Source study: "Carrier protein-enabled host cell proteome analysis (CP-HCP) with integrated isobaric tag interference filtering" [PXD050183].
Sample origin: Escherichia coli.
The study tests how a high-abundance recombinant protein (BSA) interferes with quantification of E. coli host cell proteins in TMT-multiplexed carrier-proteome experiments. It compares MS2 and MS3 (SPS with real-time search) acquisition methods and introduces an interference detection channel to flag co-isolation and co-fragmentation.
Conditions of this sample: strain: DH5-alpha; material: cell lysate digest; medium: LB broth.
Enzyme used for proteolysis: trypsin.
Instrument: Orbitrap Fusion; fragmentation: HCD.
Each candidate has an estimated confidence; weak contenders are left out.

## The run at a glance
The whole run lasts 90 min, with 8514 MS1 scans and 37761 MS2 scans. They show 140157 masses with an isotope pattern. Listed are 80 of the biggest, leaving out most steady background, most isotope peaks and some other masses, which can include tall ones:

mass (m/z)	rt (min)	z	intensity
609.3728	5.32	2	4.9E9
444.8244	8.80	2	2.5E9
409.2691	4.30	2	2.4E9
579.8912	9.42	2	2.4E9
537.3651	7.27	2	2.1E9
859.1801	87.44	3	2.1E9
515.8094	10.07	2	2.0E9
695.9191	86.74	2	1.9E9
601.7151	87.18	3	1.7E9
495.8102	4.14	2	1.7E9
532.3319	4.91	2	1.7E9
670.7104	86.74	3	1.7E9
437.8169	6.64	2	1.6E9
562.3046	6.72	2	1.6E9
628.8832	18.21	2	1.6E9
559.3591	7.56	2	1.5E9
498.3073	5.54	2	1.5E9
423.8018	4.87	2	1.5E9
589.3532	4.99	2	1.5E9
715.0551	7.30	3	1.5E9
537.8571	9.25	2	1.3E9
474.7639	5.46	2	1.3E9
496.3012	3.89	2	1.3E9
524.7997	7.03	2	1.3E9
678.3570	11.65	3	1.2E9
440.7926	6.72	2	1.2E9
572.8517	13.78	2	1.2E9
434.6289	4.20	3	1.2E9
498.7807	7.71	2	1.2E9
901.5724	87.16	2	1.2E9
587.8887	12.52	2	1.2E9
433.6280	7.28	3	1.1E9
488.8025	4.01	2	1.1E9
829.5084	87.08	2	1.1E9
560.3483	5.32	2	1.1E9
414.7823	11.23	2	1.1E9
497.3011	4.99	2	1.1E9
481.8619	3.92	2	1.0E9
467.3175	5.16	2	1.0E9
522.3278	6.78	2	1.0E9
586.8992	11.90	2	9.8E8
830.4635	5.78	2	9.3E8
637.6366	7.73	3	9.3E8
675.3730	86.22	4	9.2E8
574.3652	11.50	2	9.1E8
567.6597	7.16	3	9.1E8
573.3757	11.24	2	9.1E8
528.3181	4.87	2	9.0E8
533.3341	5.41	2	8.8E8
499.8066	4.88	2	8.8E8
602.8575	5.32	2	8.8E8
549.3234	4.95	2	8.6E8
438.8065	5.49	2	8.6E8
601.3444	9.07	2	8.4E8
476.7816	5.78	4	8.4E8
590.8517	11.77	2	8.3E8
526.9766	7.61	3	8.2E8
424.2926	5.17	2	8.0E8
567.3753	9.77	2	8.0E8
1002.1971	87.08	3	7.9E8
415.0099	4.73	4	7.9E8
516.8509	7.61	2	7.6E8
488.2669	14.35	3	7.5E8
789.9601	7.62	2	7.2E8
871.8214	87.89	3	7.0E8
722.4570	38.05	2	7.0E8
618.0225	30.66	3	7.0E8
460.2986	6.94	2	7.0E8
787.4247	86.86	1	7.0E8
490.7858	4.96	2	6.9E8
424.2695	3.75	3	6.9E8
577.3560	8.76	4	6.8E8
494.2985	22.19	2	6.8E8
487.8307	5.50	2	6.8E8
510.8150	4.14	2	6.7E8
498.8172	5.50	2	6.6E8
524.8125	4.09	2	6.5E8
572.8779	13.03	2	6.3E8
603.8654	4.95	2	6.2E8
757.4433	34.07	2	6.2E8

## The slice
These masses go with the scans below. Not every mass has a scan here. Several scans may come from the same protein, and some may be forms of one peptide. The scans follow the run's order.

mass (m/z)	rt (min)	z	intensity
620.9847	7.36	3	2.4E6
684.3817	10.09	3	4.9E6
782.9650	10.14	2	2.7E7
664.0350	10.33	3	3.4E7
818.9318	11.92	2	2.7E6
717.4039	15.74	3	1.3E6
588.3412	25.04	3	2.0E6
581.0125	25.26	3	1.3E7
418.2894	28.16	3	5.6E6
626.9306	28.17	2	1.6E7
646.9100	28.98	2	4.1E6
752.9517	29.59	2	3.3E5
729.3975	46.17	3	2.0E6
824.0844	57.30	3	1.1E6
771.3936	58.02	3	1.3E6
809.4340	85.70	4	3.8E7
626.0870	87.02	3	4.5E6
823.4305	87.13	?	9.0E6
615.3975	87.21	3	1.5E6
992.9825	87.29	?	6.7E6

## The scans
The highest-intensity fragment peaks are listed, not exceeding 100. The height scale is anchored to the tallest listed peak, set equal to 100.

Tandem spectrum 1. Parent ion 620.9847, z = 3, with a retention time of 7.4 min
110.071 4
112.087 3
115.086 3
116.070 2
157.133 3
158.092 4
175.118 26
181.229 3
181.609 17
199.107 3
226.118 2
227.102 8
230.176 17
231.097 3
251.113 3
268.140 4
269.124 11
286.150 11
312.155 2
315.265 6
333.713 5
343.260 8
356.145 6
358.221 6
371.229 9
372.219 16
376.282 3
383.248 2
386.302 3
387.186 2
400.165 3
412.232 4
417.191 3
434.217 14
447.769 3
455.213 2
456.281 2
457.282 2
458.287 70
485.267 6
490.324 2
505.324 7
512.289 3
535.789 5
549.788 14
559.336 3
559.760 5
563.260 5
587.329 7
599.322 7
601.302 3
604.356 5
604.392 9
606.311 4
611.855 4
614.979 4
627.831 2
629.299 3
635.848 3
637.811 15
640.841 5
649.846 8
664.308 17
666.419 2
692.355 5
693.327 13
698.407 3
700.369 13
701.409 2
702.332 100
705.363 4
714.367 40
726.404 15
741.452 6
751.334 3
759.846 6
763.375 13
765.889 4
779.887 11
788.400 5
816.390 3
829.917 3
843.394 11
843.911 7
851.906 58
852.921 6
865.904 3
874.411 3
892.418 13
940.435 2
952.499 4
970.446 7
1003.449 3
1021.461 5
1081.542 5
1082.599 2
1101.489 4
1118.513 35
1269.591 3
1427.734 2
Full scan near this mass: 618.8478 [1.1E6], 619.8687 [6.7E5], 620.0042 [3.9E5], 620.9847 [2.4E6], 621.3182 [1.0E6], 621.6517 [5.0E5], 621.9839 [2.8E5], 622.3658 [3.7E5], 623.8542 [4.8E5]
Leading candidate: (+229.16)-IDERPEEVTEMQR
Reliability: 0.99
Source protein: Transcription termination factor Rho (rho, P0AG32)
Annotation: y11 2+ at 702.332, b2 at 458.287, b10 2+ at 714.367, y9 at 1118.513, y1 at 175.118, y5 at 664.308, b4 2+ at 372.219, b4-NH3 at 726.404, y10 2+ at 637.811, y3 at 434.217, b7 2+ at 549.788, y7 at 892.418, y6 at 763.375, y11-H2O 2+ at 693.327, y2-NH3 at 286.150, b11 2+ at 779.887, b9 2+ at 649.846, internal PE at 227.102, b12 2+ at 843.911, b3 at 587.329, b8 2+ at 599.322, b6 2+ at 485.267, y12 2+ at 759.846, internal PEE at 356.145, y9 2+ at 559.760, y8 at 1021.461, y4 at 563.260, b7-NH3 at 1081.542, b9-H2O 2+ at 640.841, b5-NH3 2+ at 412.232, b6-NH3 at 952.499, y9-NH3 at 1101.489, b10-H2O 2+ at 705.363, y1-NH3 at 158.092, precursor-H2O 3+ at 614.979, immonium R-NH3 at 112.087, y8-H2O at 1003.449, y3-NH3 at 417.191, internal TE at 231.097, y10-NH3 2+ at 629.299, a3 at 559.336, internal PE-CO at 199.107, y7-H2O at 874.411, y12-NH3 2+ at 751.334, internal PEEV at 455.213, b10 at 1427.734

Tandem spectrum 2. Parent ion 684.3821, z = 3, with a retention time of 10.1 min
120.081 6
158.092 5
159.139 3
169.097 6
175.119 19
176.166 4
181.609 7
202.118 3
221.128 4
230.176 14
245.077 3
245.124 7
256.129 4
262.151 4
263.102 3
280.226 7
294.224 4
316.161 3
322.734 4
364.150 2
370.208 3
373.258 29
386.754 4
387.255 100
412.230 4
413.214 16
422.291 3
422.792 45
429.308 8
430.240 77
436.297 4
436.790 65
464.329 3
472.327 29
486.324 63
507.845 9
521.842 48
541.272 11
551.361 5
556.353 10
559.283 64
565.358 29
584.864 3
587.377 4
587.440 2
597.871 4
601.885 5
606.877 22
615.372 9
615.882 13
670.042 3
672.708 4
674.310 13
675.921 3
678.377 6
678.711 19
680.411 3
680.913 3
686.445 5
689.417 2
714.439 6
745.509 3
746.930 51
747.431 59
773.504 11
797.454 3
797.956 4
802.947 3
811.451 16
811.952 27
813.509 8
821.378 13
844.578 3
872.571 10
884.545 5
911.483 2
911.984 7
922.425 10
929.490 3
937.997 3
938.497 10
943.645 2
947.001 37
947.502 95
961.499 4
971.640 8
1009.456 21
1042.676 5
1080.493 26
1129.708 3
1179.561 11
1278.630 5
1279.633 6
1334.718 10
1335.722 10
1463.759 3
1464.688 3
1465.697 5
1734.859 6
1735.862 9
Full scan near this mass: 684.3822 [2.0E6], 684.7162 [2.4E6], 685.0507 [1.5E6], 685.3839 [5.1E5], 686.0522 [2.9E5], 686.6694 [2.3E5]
Leading candidate: (+229.16)-K(+229.16)GEVVASTFDEPASR
Reliability: 0.99
Source protein: Transcription termination factor Rho (rho, P0AG32)
Annotation: b3 2+ at 387.255, y4 at 430.240, b4 2+ at 436.790, y5 at 559.283, b5 2+ at 486.324, b10 2+ isotope at 747.431, b10 2+ at 746.930, b6 2+ at 521.842, b7 2+ at 565.358, b11 2+ isotope at 811.952, y10 at 1080.493, b8-H2O 2+ at 606.877, y9 at 1009.456, y1 at 175.119, precursor-NH3 3+ at 678.711, b11 2+ at 811.451, y4-NH3 at 413.214, b8 2+ at 615.882, y6 at 674.310, y7 at 821.378, y11 at 1179.561, y5-H2O at 541.272, b3 at 773.504, y8 at 922.425, b7-H2O 2+ at 556.353, b4 at 872.571, b5 at 971.640, y2-NH3 at 245.124, y12 isotope at 1279.633, immonium F at 120.081, precursor-H2O 3+ at 678.377, internal PA at 169.097, b6 at 1042.676, y12 at 1278.630, y14 isotope at 1465.697, y1-NH3 at 158.092, b1 2+ at 294.224, y2 at 262.151, y4-H2O at 412.230, b2 2+ at 322.734, a4 at 844.578, b9-NH3 2+ at 680.913, internal FD at 263.102, b7 at 1129.708, b9-H2O 2+ at 680.411, y14 at 1464.688, y3-NH3 at 316.161, b11-NH3 2+ at 802.947, internal DE at 245.077, a3 at 745.509, b9 2+ at 689.417, b1 at 587.440, a5 at 943.645

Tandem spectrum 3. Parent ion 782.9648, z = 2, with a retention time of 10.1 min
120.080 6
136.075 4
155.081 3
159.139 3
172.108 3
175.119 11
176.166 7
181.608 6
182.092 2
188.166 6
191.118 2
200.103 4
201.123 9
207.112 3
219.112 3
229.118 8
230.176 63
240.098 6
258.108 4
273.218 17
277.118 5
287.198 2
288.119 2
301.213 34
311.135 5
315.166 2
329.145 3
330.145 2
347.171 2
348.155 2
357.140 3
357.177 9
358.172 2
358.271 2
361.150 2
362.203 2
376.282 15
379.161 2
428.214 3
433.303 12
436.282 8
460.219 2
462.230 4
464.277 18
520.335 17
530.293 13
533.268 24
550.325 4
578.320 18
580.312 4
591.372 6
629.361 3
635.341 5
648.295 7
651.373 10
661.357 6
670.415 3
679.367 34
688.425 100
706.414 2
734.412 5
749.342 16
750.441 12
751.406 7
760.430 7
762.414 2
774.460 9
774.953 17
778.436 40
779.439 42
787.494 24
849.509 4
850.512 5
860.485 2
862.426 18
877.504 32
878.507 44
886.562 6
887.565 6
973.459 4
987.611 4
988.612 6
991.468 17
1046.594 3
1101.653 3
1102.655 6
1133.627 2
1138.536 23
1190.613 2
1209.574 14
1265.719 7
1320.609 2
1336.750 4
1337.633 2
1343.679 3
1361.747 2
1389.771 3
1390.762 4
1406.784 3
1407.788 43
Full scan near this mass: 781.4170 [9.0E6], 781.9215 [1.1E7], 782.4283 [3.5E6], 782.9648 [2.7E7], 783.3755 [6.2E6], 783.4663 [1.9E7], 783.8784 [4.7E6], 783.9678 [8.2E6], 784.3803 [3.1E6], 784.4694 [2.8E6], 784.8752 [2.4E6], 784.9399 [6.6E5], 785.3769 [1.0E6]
Leading candidate: (+229.16)-AYNTVVPASGK(+229.16)
Reliability: 0.99
Source protein: Transcription termination factor Rho (rho, P0AG32)
Annotation: y5 at 688.425, b5 at 778.436, b1 at 301.213, b4 at 679.367, b6 at 877.504, y6 at 787.494, b2 at 464.277, b3 at 578.320, y3 at 520.335, a1 at 273.218, y1 at 376.282, a5 at 750.441, y2 at 433.303, a4 at 651.373, precursor-NH3 2+ at 774.460, a2 at 436.282, b5-H2O at 760.430, b4-H2O at 661.357, y7 isotope at 887.565, y7 at 886.562, y4 at 591.372, immonium Y at 136.075, a3 at 550.325, y8 at 987.611, a6 at 849.509, y5-H2O at 670.415, y9 at 1101.653, b6-NH3 at 860.485, y1-H2O at 358.271

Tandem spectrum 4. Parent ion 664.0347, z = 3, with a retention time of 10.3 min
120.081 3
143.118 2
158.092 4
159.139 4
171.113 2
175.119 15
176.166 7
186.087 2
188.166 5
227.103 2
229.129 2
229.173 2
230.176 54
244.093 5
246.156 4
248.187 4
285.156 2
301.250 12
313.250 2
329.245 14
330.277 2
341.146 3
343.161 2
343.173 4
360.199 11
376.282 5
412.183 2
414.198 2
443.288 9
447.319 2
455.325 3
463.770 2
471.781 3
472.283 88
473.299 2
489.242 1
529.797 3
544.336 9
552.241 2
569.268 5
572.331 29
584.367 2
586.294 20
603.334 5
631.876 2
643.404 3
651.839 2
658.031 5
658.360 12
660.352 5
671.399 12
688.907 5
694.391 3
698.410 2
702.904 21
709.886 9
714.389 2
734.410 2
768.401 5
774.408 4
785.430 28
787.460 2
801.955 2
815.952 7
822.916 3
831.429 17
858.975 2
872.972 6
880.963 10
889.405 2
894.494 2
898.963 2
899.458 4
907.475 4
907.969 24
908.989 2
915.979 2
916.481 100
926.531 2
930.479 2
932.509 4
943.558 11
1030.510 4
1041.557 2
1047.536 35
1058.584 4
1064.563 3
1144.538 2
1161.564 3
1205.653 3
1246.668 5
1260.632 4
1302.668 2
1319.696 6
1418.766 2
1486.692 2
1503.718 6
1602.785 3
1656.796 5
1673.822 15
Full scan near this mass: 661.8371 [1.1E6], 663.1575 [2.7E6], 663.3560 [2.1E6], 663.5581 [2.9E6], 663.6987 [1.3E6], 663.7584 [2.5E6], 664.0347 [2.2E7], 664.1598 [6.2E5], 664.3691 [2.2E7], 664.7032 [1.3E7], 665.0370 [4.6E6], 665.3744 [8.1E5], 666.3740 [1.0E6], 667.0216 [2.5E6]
Leading candidate: (+229.16)-VNEVNFDK(+229.16)PENAR
Reliability: 0.99
Source protein: Transcription termination factor Rho (rho, P0AG32)
Annotation: y6 2+ at 472.283, b7 at 1047.536, b3 at 572.331, b5 at 785.430, b8 2+ at 702.904, y5 at 586.294, y12 2+ at 831.429, y1 at 175.119, b1 at 329.245, precursor-NH3 3+ at 658.360, b4 at 671.399, y6 at 943.558, y3 at 360.199, a3 at 544.336, b2 at 443.288, y10 2+ at 709.886, b10 2+ at 815.952, y9 at 1319.696, b11 2+ at 872.972, precursor-H2O 3+ at 658.031, internal NE at 244.093, y5-NH3 at 569.268, y9 2+ at 660.352, y8 2+ at 603.334, y1-NH3 at 158.092, y7 at 1058.584, y3-NH3 at 343.173, b6 at 932.509, b7-NH3 at 1030.510, y11 2+ at 774.408, y2 at 246.156, immonium F at 120.081, internal PEN at 341.146, y12-NH3 2+ at 822.916, a4 at 643.404, y8 at 1205.653, b8-NH3 2+ at 694.391, y7 2+ at 529.797, y9-NH3 at 1302.668, y6-NH3 at 926.531, y10 at 1418.766, internal K(+229.16)PEN at 698.410, y9-NH3 2+ at 651.839, internal PENA at 412.183, internal NFDK(+229.16) at 734.410, internal K(+229.16)PE at 584.367, internal PE at 227.103, internal NEV at 343.161, y2-NH3 at 229.129, y6-NH3 2+ at 463.770, y7-NH3 at 1041.557, internal NA at 186.087, y4 at 489.242

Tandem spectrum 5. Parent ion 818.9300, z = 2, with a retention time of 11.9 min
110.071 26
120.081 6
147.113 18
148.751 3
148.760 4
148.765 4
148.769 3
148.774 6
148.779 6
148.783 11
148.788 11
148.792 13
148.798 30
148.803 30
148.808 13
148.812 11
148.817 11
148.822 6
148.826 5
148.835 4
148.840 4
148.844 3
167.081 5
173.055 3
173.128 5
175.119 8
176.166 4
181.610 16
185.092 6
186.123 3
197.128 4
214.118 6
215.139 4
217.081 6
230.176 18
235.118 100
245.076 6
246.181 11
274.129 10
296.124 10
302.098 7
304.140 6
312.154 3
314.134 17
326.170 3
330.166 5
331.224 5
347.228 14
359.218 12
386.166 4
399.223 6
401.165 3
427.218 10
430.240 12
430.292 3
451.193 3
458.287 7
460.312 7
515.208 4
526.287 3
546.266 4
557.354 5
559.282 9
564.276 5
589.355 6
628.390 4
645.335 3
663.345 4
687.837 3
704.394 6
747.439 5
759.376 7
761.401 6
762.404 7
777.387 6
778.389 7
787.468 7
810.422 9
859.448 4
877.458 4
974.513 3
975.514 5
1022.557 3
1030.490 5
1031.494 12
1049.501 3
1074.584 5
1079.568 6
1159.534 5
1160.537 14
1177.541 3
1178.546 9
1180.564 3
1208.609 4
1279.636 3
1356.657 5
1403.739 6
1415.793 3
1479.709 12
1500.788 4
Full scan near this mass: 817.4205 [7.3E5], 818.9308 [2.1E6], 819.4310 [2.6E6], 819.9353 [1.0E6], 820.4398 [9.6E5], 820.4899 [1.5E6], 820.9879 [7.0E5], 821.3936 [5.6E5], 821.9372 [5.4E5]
Relative to scan 2, the neutral mass is about 414.28 Da lighter. The peaks in common include scan 2's y1, y4 and y5. Moved by the same mass: scan 2's b3 to 359.218 (b1 here), b4 to 458.287 (b2 here), b5 to 557.354 (b3 here), b6 to 628.390 (b4 here).
Leading candidate: (+229.16)-EVVASTFDEPASR
Reliability: 0.65
Other contenders: none of these (prob. 0.35)
Source protein: Transcription termination factor Rho (rho, P0AG32), if the peptide is right
Annotation: b1 at 359.218, y4 at 430.240, y5 at 559.282, precursor-NH3 2+ at 810.422, y1 at 175.119, b2 at 458.287, immonium F at 120.081, b3 at 557.354, a1 at 331.224, b4 at 628.390, a2 at 430.292

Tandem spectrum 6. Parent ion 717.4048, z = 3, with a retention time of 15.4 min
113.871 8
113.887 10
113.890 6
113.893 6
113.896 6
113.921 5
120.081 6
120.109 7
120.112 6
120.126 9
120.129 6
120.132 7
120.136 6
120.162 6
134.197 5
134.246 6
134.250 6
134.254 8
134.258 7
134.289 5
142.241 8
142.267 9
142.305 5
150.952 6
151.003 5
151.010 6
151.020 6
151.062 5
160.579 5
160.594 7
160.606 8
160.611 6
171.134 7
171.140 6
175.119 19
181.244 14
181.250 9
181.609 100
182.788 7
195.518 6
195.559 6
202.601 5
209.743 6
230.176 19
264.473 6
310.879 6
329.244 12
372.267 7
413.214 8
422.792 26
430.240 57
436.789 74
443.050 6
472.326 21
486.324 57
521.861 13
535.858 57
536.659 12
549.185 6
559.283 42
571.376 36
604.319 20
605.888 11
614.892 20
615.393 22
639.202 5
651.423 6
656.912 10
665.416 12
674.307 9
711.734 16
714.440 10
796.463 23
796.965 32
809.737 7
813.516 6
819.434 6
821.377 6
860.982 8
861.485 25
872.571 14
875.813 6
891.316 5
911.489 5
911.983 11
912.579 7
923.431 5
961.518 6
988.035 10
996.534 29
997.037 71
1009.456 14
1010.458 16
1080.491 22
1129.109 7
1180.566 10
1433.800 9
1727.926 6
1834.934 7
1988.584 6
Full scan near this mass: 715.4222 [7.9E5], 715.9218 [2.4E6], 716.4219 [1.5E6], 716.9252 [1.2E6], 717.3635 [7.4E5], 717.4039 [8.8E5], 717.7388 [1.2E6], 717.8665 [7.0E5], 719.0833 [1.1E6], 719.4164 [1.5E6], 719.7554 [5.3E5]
Compared with scan 2, the neutral mass is about 99.07 Da heavier. Recurring here: scan 2's y1, y4, y5, y6, y7, y9 and y10. Shifted by that mass, divided by the ion's charge: that scan's b2 2+ to 372.267 (b3 2+ here), b3 to 872.571 (b4 here), b3 2+ to 436.789 (b4 2+ here), b4 2+ to 486.324 (b5 2+ here), b5 2+ to 535.858 (b6 2+ here).
Leading candidate: (+229.16)-VK(+229.16)GEVVASTFDEPASR
Reliability: 0.99
Source protein: Transcription termination factor Rho (rho, P0AG32)
Annotation: b4 2+ at 436.789, b5 2+ at 486.324, b6 2+ at 535.858, y4 at 430.240, y5 at 559.283, b7 2+ at 571.376, b11 2+ isotope at 796.965, b11 2+ at 796.463, y10 at 1080.491, b8 2+ isotope at 615.393, b8 2+ at 614.892, y1 at 175.119, precursor-NH3 3+ at 711.734, y9 isotope at 1010.458, y9 at 1009.456, b4 at 872.571, b9 2+ at 665.416, b1 at 329.244, y15 2+ isotope at 911.983, b8-H2O 2+ at 605.888, b9-NH3 2+ at 656.912, y6 at 674.307, y4-NH3 at 413.214, b12 2+ at 860.982, b3 2+ at 372.267, immonium F at 120.081, y7 at 821.377, y15 2+ at 911.489

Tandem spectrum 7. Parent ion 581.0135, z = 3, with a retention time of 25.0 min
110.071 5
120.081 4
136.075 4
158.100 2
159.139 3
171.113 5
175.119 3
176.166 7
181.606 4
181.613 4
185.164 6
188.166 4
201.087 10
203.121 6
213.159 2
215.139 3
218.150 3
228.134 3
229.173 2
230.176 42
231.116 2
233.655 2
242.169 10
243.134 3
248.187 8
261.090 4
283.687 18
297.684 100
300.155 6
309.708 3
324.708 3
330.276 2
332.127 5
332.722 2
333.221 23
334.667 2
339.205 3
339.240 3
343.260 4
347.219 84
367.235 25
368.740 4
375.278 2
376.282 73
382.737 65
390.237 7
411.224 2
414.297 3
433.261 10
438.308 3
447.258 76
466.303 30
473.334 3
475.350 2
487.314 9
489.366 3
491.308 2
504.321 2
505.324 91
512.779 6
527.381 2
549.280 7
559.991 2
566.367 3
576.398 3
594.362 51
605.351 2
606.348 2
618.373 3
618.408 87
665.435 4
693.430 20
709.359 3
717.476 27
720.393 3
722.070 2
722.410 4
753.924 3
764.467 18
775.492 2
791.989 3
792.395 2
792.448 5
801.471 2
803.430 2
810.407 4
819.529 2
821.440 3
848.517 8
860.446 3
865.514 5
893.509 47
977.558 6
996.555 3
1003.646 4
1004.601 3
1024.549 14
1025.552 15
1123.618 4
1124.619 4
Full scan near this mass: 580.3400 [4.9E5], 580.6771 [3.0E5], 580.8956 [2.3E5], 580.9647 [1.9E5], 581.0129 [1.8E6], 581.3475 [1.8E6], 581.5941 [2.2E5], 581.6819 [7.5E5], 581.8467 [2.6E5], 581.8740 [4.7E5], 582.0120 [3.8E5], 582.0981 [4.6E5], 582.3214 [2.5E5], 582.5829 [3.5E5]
Leading candidate: (+229.16)-HVQVAEMVIEK(+229.16)
Reliability: 0.99
Source protein: Transcription termination factor Rho (rho, P0AG32)
Annotation: b3 2+ at 297.684, y2 at 505.324, y3 at 618.408, b4 2+ at 347.219, b6 2+ at 447.258, y1 at 376.282, b5 2+ at 382.737, b3 at 594.362, b6 at 893.509, b2 at 466.303, y4 at 717.476, b1 at 367.235, b4 at 693.430, b5 at 764.467, b7 isotope at 1025.552, b7 at 1024.549, internal AE at 201.087, y2-H2O at 487.314, y5 at 848.517, b7 2+ at 512.779, internal MV-CO at 203.121, internal VI-CO at 185.164, internal VAE at 300.155, y6 at 977.558, immonium H at 110.071, internal VA at 171.113, internal AEM at 332.127, a6 at 865.514, b8 isotope at 1124.619, internal EM at 261.090, b8 at 1123.618, a4 at 665.435, internal VQ at 228.134, a1 at 339.240, a3 at 566.367, internal IE-CO at 215.139, a2 at 438.308, a7 at 996.555, y3 2+ at 309.708, internal IE at 243.134, b2 2+ at 233.655, internal MV at 231.116, internal VI at 213.159

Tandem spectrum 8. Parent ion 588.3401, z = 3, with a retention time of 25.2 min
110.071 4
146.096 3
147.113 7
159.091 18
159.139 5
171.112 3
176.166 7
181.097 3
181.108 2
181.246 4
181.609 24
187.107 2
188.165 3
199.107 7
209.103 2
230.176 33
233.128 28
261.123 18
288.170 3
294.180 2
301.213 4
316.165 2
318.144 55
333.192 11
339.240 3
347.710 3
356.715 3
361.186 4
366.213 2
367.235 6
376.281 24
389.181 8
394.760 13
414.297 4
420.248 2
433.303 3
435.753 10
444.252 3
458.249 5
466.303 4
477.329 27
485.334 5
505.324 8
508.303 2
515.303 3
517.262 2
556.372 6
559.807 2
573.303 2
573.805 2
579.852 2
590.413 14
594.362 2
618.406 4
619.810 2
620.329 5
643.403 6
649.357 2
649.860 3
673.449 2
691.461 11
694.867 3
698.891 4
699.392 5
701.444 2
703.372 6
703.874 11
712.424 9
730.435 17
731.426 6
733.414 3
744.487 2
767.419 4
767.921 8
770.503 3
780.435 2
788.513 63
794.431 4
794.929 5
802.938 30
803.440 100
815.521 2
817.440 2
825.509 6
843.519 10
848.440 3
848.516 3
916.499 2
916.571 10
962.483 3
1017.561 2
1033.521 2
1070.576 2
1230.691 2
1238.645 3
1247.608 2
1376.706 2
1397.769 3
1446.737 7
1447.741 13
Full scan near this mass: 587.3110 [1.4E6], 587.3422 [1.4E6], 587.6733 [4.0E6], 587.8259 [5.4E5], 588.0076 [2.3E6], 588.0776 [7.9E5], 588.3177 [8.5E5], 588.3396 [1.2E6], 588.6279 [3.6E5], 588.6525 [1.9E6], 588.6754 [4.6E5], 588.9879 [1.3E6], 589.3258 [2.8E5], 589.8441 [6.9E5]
Leading candidate: (+229.16)-HVQVAEMVIEK(+229.16) and a sodium ion in place of a proton (+21.982 Da), position not fixed by the fragments
Reliability: 0.40
Other contenders: none of these (prob. 0.60)
Source protein: Transcription termination factor Rho (rho, P0AG32), if the peptide is right
Annotation: y1 at 376.281, y2 at 505.324, b1 at 367.235, y10 2+ isotope at 699.392, b6 2+ at 458.249, immonium H at 110.071, y10 2+ at 698.891, b2 at 466.303, y3 at 618.406, y9 2+ isotope at 649.860, a1 at 339.240, y5 at 848.516, b8 2+ isotope at 573.805, b3 at 594.362, y9 2+ at 649.357, y7 at 1070.576, b8 2+ at 573.303

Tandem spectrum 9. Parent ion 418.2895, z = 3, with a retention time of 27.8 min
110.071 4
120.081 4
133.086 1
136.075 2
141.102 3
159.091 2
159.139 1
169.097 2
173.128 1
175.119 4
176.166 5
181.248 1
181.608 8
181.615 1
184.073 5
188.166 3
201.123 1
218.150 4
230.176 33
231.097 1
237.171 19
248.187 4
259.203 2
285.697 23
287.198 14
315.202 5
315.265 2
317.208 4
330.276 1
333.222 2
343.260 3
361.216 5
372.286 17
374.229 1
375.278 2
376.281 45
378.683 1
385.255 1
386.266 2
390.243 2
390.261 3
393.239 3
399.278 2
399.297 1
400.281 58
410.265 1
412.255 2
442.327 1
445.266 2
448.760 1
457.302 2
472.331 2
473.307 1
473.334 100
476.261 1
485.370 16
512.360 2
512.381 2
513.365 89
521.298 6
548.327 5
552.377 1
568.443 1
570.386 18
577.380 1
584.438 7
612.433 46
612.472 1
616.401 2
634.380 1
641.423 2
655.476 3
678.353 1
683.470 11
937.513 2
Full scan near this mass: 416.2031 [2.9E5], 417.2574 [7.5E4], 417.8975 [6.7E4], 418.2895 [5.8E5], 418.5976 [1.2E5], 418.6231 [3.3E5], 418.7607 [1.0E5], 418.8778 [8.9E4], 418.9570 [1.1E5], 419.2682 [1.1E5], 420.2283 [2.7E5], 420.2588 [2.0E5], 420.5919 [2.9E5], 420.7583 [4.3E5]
Leading candidate: (+229.16)-GLIVAPPK(+229.16)
Reliability: 0.99
Source protein: Transcription termination factor Rho (rho, P0AG32)
Annotation: y2 at 473.334, b3 at 513.365, b2 at 400.281, b4 at 612.433, y1 at 376.281, y3 2+ at 285.697, y2 2+ at 237.171, y3 at 570.386, a2 at 372.286, a3 at 485.370, b1 at 287.198, b5 at 683.470, a4 at 584.438, internal AP-CO at 141.102, a5 at 655.476, y4 at 641.423, a1 at 259.203, internal AP at 169.097, y3-H2O at 552.377

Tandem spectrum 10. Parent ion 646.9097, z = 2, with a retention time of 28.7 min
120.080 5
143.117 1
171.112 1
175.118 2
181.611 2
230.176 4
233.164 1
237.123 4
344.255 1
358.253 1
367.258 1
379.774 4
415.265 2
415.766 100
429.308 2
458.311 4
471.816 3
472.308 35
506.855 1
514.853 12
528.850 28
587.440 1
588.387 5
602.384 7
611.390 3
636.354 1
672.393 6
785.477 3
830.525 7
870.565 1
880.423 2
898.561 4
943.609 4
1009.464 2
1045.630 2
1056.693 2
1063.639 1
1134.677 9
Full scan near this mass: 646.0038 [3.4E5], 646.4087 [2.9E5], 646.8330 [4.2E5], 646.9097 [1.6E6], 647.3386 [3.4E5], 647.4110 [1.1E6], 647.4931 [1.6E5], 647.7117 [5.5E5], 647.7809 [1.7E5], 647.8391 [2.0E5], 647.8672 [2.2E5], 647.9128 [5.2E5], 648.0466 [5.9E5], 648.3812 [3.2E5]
Leading candidate: (+229.16)-K(+229.16)QDIIFA
Reliability: 0.95
Source protein: Transcription termination factor Rho (rho, P0AG32)
Annotation: b4 2+ at 472.308, b5 2+ at 528.850, b6 2+ at 602.384, b3 at 830.525, immonium F at 120.080, b4 at 943.609, y2 at 237.123, b5 at 1056.693, b1 at 587.440

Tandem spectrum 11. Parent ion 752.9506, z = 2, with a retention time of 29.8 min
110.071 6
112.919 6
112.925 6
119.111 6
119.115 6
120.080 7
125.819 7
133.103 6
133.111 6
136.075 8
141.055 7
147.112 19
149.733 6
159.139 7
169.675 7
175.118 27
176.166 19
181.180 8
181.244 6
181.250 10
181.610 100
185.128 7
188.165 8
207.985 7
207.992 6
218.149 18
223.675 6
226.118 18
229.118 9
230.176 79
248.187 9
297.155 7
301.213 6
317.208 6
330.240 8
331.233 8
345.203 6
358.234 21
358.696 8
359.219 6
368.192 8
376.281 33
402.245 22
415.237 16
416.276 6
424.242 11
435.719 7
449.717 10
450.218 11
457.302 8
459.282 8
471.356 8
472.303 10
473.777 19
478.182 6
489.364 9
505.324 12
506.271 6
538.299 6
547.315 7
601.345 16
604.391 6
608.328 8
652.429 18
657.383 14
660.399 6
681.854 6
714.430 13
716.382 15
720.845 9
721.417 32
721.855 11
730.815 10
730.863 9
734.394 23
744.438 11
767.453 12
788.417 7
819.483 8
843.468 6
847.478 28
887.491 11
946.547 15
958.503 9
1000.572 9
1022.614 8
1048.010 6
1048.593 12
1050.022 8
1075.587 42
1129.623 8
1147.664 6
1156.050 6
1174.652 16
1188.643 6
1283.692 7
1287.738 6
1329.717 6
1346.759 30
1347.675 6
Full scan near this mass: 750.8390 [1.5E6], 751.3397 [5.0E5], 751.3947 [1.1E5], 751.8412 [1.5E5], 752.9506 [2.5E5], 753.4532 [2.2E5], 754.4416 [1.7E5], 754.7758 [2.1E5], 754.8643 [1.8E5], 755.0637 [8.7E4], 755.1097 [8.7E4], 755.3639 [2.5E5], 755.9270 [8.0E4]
Relative to scan 7, this peptide measures about 236.13 Da lighter. Recurring here: scan 7's y1 and y2. Shifted by that mass: that scan's b3 to 358.234 (b1 here), b4 to 457.302 (b2 here), b6 to 657.383 (b4 here), b7 to 788.417 (b5 here), b8 to 887.491 (b6 here).
Leading candidate: (+229.16)-QVAEMVIEK(+229.16)
Reliability: 0.80
Other contenders: none of these (prob. 0.20)
Source protein: Transcription termination factor Rho (rho, P0AG32), if the peptide is right
Annotation: y1 at 376.281, b1 at 358.234, b4 at 657.383, y2 at 505.324, y7 at 1048.593, b6 at 887.491, precursor-NH3 2+ at 744.438, b7 at 1000.572, a1 at 330.240, b2 at 457.302, b8 at 1129.623, b5 at 788.417, y8 at 1147.664

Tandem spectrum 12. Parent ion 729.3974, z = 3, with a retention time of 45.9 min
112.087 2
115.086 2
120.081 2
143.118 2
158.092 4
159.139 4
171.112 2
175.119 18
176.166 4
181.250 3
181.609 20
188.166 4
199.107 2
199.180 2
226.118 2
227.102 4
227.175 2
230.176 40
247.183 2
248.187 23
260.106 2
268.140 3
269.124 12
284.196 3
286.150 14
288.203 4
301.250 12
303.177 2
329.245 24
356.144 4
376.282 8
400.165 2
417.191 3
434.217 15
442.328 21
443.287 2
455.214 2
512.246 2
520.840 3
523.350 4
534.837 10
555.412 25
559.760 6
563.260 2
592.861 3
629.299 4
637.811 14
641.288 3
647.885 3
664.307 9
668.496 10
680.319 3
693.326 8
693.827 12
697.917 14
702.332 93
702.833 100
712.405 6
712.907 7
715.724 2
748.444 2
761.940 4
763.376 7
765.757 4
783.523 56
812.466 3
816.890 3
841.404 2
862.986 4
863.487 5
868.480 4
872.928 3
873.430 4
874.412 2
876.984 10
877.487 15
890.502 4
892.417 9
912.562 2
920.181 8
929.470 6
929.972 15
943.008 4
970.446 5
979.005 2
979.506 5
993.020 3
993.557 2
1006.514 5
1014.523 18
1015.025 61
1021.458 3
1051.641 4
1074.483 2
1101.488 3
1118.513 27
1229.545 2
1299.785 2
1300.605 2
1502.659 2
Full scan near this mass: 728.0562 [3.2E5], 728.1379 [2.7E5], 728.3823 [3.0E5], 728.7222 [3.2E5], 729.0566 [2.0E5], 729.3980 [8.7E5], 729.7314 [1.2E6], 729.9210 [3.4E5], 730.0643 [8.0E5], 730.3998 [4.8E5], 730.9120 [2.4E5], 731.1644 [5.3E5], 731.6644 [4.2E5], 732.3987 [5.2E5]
Against scan 1, the neutral mass is about 325.24 Da heavier. Shared peaks include scan 1's y5, y6, y7, y8, y9, y9 2+, y10 2+ and y11 2+. Shifted by that mass, divided by the ion's charge: scan 1's b2 to 783.523 (b5 here), b3 to 912.562 (b6 here), b4 2+ to 534.837 (b7 2+ here), b6 2+ to 647.885 (b9 2+ here), b7 2+ to 712.405 (b10 2+ here).
Leading candidate: (+229.16)-VLLIDERPEEVTEMQR
Reliability: 0.99
Source protein: Transcription termination factor Rho (rho, P0AG32)
Annotation: y11 2+ isotope at 702.833, y11 2+ at 702.332, b5 at 783.523, y9 at 1118.513, b3 at 555.412, b1 at 329.245, b2 at 442.328, y1 at 175.119, b13 2+ isotope at 877.487, y3 at 434.217, y2-NH3 at 286.150, y10 2+ at 637.811, y11-NH3 2+ at 693.827, b13 2+ at 876.984, b4 at 668.496, b7 2+ at 534.837, y5 at 664.307, y7 at 892.417, y11-H2O 2+ at 693.326, y6 at 763.376, b10 2+ isotope at 712.907, b10 2+ at 712.405, y15 2+ at 929.470, y9 2+ at 559.760, b15 2+ at 1006.514, y14 2+ isotope at 873.430, internal PEE at 356.144, y1-NH3 at 158.092, y10-NH3 2+ at 629.299, internal PE at 227.102, b11 2+ at 761.940, b7-NH3 at 1051.641, b13-NH3 2+ at 868.480, b12 2+ at 812.466, y9-NH3 at 1101.488, b9 2+ at 647.885, y14 2+ at 872.928, y3-NH3 at 417.191, y8 at 1021.458, internal MQ at 260.106, y7-H2O at 874.412, y4 at 563.260, y2 at 303.177, immonium R-NH3 at 112.087, b6 at 912.562, internal ERPE at 512.246, internal LL-CO at 199.180, internal PE-CO at 199.107, internal PEEV at 455.214, internal LL at 227.175

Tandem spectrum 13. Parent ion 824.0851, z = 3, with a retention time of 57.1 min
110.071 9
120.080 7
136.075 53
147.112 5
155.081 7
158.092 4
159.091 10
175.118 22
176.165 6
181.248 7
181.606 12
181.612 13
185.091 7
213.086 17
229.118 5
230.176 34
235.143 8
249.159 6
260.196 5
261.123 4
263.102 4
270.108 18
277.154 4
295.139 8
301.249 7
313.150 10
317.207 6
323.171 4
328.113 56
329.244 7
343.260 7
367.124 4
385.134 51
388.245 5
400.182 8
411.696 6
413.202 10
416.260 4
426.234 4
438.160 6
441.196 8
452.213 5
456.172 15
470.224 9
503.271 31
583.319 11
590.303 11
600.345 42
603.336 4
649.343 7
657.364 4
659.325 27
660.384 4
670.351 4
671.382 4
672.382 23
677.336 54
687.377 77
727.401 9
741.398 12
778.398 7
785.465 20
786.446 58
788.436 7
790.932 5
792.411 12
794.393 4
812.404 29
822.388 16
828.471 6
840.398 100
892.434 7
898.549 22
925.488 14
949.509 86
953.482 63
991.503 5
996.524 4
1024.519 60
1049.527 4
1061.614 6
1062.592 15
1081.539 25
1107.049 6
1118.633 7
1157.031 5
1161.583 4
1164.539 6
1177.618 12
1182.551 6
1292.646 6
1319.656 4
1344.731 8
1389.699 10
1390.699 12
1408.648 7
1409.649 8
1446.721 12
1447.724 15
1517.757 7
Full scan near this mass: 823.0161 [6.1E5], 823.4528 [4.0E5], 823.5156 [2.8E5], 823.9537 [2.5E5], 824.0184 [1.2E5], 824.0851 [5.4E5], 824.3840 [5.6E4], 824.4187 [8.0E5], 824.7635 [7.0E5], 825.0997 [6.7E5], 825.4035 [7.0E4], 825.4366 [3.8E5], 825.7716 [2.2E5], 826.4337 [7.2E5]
Leading candidate: (+229.16)-SADSSYLAGPDDIYVSPSQIR
Reliability: 0.99
Source protein: Transcription termination factor Rho (rho, P0AG32)
Annotation: b6 at 840.398, y8 at 949.509, y6 at 687.377, b7 at 953.482, b8 at 1024.519, y7 at 786.446, internal PDD at 328.113, b5 at 677.336, immonium Y at 136.075, internal GPDD at 385.134, y5 at 600.345, b3 at 503.271, b5-H2O at 659.325, b9 at 1081.539, y1 at 175.118, internal GPD at 270.108, internal PD at 213.086, b6-H2O at 822.388, y9 at 1062.592, y13 isotope at 1447.724, a7 at 925.488, y13 at 1446.721, y12 isotope at 1390.699, y10 at 1177.618, b4 at 590.303, y5-NH3 at 583.319, y12 at 1389.699, internal PSQ at 313.150, internal SPSQ at 400.182, internal PDDI at 441.196, b12 isotope at 1409.649, internal PSQ-H2O at 295.139, b12 at 1408.648, internal SP at 185.091, y14 at 1517.757, internal GP at 155.081, y11 at 1292.646, b1 at 317.207, internal YL-CO at 249.159, b2 at 388.245, internal DI at 229.118, y6-NH3 at 670.351, internal YL at 277.154, a8 at 996.524, internal PSQI at 426.234, y1-NH3 at 158.092, y3 at 416.260

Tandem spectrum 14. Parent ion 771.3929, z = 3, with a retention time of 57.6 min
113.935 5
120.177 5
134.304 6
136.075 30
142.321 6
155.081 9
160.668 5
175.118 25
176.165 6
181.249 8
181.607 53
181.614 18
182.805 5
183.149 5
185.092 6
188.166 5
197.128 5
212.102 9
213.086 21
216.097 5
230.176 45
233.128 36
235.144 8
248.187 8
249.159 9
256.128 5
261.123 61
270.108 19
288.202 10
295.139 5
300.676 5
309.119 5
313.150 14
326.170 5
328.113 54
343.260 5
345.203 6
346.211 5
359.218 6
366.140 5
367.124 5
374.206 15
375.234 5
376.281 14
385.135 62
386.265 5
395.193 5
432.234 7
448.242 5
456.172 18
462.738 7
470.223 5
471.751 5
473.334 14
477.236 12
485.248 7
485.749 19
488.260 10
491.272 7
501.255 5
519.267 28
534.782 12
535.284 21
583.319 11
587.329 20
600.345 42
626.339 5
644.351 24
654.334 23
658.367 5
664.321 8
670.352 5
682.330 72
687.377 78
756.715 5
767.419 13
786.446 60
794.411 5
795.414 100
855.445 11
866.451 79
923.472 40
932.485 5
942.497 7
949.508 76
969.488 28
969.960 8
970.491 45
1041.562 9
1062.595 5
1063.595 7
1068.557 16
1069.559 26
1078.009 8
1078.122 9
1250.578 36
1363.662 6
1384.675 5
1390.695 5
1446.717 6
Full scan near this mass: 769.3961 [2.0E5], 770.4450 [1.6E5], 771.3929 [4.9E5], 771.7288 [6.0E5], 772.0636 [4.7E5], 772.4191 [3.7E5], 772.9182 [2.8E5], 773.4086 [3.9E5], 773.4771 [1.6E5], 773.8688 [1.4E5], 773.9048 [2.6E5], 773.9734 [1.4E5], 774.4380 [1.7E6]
Compared with scan 13, the neutral mass is about 158.08 Da lighter. Recurring here: scan 13's y1, y5, y6, y7, y8, y9 and y13. Moved by the same mass: scan 13's b3 to 345.203 (b1 here), b4 to 432.234 (b2 here), b5 to 519.267 (b3 here), b6 to 682.330 (b4 here), b7 to 795.414 (b5 here).
Leading candidate: (+229.16)-DSSYLAGPDDIYVSPSQIR
Reliability: 0.99
Source protein: Transcription termination factor Rho (rho, P0AG32)
Annotation: b5 at 795.414, b6 at 866.451, y6 at 687.377, y8 at 949.508, b4 at 682.330, internal GPDD at 385.135, y7 at 786.446, internal PDD at 328.113, y5 at 600.345, b7 at 923.472, b10 at 1250.578, immonium Y at 136.075, b3 at 519.267, y1 at 175.118, a4 at 654.334, internal PD at 213.086, internal GPD at 270.108, internal PSQ at 313.150, a5 at 767.419, y5-NH3 at 583.319, y2 at 288.202, internal GP at 155.081, b4-H2O at 664.321, b2 at 432.234, a3 at 491.272, y13 at 1446.717, b1 at 345.203, b11 at 1363.662, internal SP at 185.092, b3-H2O at 501.255, internal PSQ-H2O at 295.139, y6-NH3 at 670.352, internal SQ at 216.097, y8-NH3 at 932.485, y9 at 1062.595, y5 2+ at 300.676

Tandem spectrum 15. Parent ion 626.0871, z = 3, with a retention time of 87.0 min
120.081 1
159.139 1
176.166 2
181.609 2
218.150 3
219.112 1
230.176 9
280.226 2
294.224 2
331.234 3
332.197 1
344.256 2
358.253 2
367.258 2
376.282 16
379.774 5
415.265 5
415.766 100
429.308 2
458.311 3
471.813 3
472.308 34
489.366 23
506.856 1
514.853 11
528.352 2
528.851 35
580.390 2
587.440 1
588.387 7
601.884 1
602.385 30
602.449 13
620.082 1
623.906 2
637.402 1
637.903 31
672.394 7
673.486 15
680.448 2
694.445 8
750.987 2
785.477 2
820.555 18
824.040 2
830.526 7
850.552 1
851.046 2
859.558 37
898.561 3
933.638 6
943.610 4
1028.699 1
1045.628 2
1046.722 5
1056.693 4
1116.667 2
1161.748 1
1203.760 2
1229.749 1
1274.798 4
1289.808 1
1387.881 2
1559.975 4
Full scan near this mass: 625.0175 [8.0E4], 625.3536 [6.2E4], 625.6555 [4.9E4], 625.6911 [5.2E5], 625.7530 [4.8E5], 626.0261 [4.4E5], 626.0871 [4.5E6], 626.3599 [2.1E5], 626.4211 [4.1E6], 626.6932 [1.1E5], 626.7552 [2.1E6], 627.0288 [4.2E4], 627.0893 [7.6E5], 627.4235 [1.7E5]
Compared with scan 10, this peptide measures about 583.43 Da heavier. Recurring here: that scan's b1, b3, b4, b4 2+, b5, b5 2+ and b6 2+. Moved by the same mass: that scan's y2 to 820.555 (y5 here).
Leading candidate: (+229.16)-K(+229.16)QDIIFAILK(+229.16)
Reliability: 0.99
Source protein: Transcription termination factor Rho (rho, P0AG32)
Annotation: b3 2+ at 415.766, b5 2+ at 528.851, b4 2+ at 472.308, b7 2+ at 637.903, b6 2+ at 602.385, y2 at 489.366, y5 at 820.555, y1 at 376.282, y4 at 673.486, y3 at 602.449, b8 2+ at 694.445, b3 at 830.526, y6 at 933.638, y7 at 1046.722, b4 at 943.610, b7 at 1274.798, b5 at 1056.693, b9 2+ at 750.987, b1 2+ at 294.224, b6 at 1203.760, b2 2+ at 358.253, b8 at 1387.881, immonium F at 120.081, precursor-H2O 3+ at 620.082, internal FA at 219.112, y8 at 1161.748, b1 at 587.440, y9 at 1289.808, a5 at 1028.699

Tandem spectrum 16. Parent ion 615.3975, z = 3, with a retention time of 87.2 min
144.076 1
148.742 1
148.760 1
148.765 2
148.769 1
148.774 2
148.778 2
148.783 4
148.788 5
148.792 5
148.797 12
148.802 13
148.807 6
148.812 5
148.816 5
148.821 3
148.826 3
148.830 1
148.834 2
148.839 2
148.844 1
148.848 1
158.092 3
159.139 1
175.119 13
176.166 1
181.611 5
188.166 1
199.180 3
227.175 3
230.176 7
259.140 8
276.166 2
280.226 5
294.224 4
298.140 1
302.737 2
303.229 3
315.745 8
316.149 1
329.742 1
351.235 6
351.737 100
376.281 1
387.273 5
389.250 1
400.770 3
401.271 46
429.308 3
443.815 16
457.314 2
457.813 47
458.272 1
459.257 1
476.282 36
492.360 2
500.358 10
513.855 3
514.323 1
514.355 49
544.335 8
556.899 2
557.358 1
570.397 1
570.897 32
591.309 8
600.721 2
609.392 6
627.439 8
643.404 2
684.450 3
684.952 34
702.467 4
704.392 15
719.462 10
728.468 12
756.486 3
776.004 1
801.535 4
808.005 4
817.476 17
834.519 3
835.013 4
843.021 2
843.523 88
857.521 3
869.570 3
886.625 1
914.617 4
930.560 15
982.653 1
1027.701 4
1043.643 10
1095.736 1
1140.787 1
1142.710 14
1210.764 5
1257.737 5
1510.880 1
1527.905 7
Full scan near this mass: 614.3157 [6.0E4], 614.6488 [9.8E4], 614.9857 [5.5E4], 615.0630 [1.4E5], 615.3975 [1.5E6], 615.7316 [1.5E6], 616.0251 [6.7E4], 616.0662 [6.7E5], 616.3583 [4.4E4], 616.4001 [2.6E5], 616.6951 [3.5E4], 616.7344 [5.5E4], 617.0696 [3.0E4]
Leading candidate: (+229.16)-K(+229.16)DVIILLDSITR
Reliability: 0.99
Source protein: Transcription termination factor Rho (rho, P0AG32)
Annotation: b2 2+ at 351.737, b5 2+ at 514.355, b4 2+ at 457.813, b3 2+ at 401.271, y4 at 476.282, b8 2+ at 684.952, b6 2+ at 570.897, y7 at 817.476, y8 at 930.560, y6 at 704.392, y10 at 1142.710, y1 at 175.119, b9 2+ at 728.468, y9 at 1043.643, b9-H2O 2+ at 719.462, y5 at 591.309, b7 2+ at 627.439, y2-NH3 at 259.140, precursor-H2O 3+ at 609.392, y11 at 1257.737, b4 at 914.617, b2 at 702.467, b1 2+ at 294.224, b3 at 801.535, b5 at 1027.701, internal II at 227.175, internal II-CO at 199.180, b2-H2O at 684.450, y1-NH3 at 158.092, y2 at 276.166, y3 at 389.250, b10-H2O 2+ at 776.004, b6 at 1140.787, y4-H2O at 458.272, y4-NH3 at 459.257

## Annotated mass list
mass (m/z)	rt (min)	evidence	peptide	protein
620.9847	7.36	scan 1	(+229.16)-IDERPEEVTEMQR	rho
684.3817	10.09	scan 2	(+229.16)-K(+229.16)GEVVASTFDEPASR	rho
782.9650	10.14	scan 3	(+229.16)-AYNTVVPASGK(+229.16)	rho
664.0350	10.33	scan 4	(+229.16)-VNEVNFDK(+229.16)PENAR	rho
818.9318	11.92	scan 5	(+229.16)-EVVASTFDEPASR (uncertain)	rho, if the peptide is right
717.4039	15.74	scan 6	(+229.16)-VK(+229.16)GEVVASTFDEPASR	rho
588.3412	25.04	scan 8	(+229.16)-HVQVAEMVIEK(+229.16) with a sodium ion in place of a proton (+21.982 Da) (unlocalised) (only a guess)	rho, if the peptide is right
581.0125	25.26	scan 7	(+229.16)-HVQVAEMVIEK(+229.16)	rho
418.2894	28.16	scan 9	(+229.16)-GLIVAPPK(+229.16)	rho
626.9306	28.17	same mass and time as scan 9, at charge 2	(+229.16)-GLIVAPPK(+229.16)	rho
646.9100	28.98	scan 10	(+229.16)-K(+229.16)QDIIFA	rho
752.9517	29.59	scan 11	(+229.16)-QVAEMVIEK(+229.16) (uncertain)	rho, if the peptide is right
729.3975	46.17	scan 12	(+229.16)-VLLIDERPEEVTEMQR	rho
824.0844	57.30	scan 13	(+229.16)-SADSSYLAGPDDIYVSPSQIR	rho
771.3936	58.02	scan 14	(+229.16)-DSSYLAGPDDIYVSPSQIR	rho
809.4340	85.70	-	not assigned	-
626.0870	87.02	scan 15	(+229.16)-K(+229.16)QDIIFAILK(+229.16)	rho
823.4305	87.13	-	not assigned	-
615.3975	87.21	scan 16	(+229.16)-K(+229.16)DVIILLDSITR	rho
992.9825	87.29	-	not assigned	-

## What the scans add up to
- Scans 1, 2, 3, 4, 6, 7, 9, 10, 12, 13, 14, 15 and 16: 13 peptides of Transcription termination factor Rho (rho, P0AG32). These scans cover residues 31-40, 67-87, 116-128, 174-181, 206-221, 223-249, 258-269 and 273-283 of its 419 residues. Scans 5, 8 and 11 may belong here too.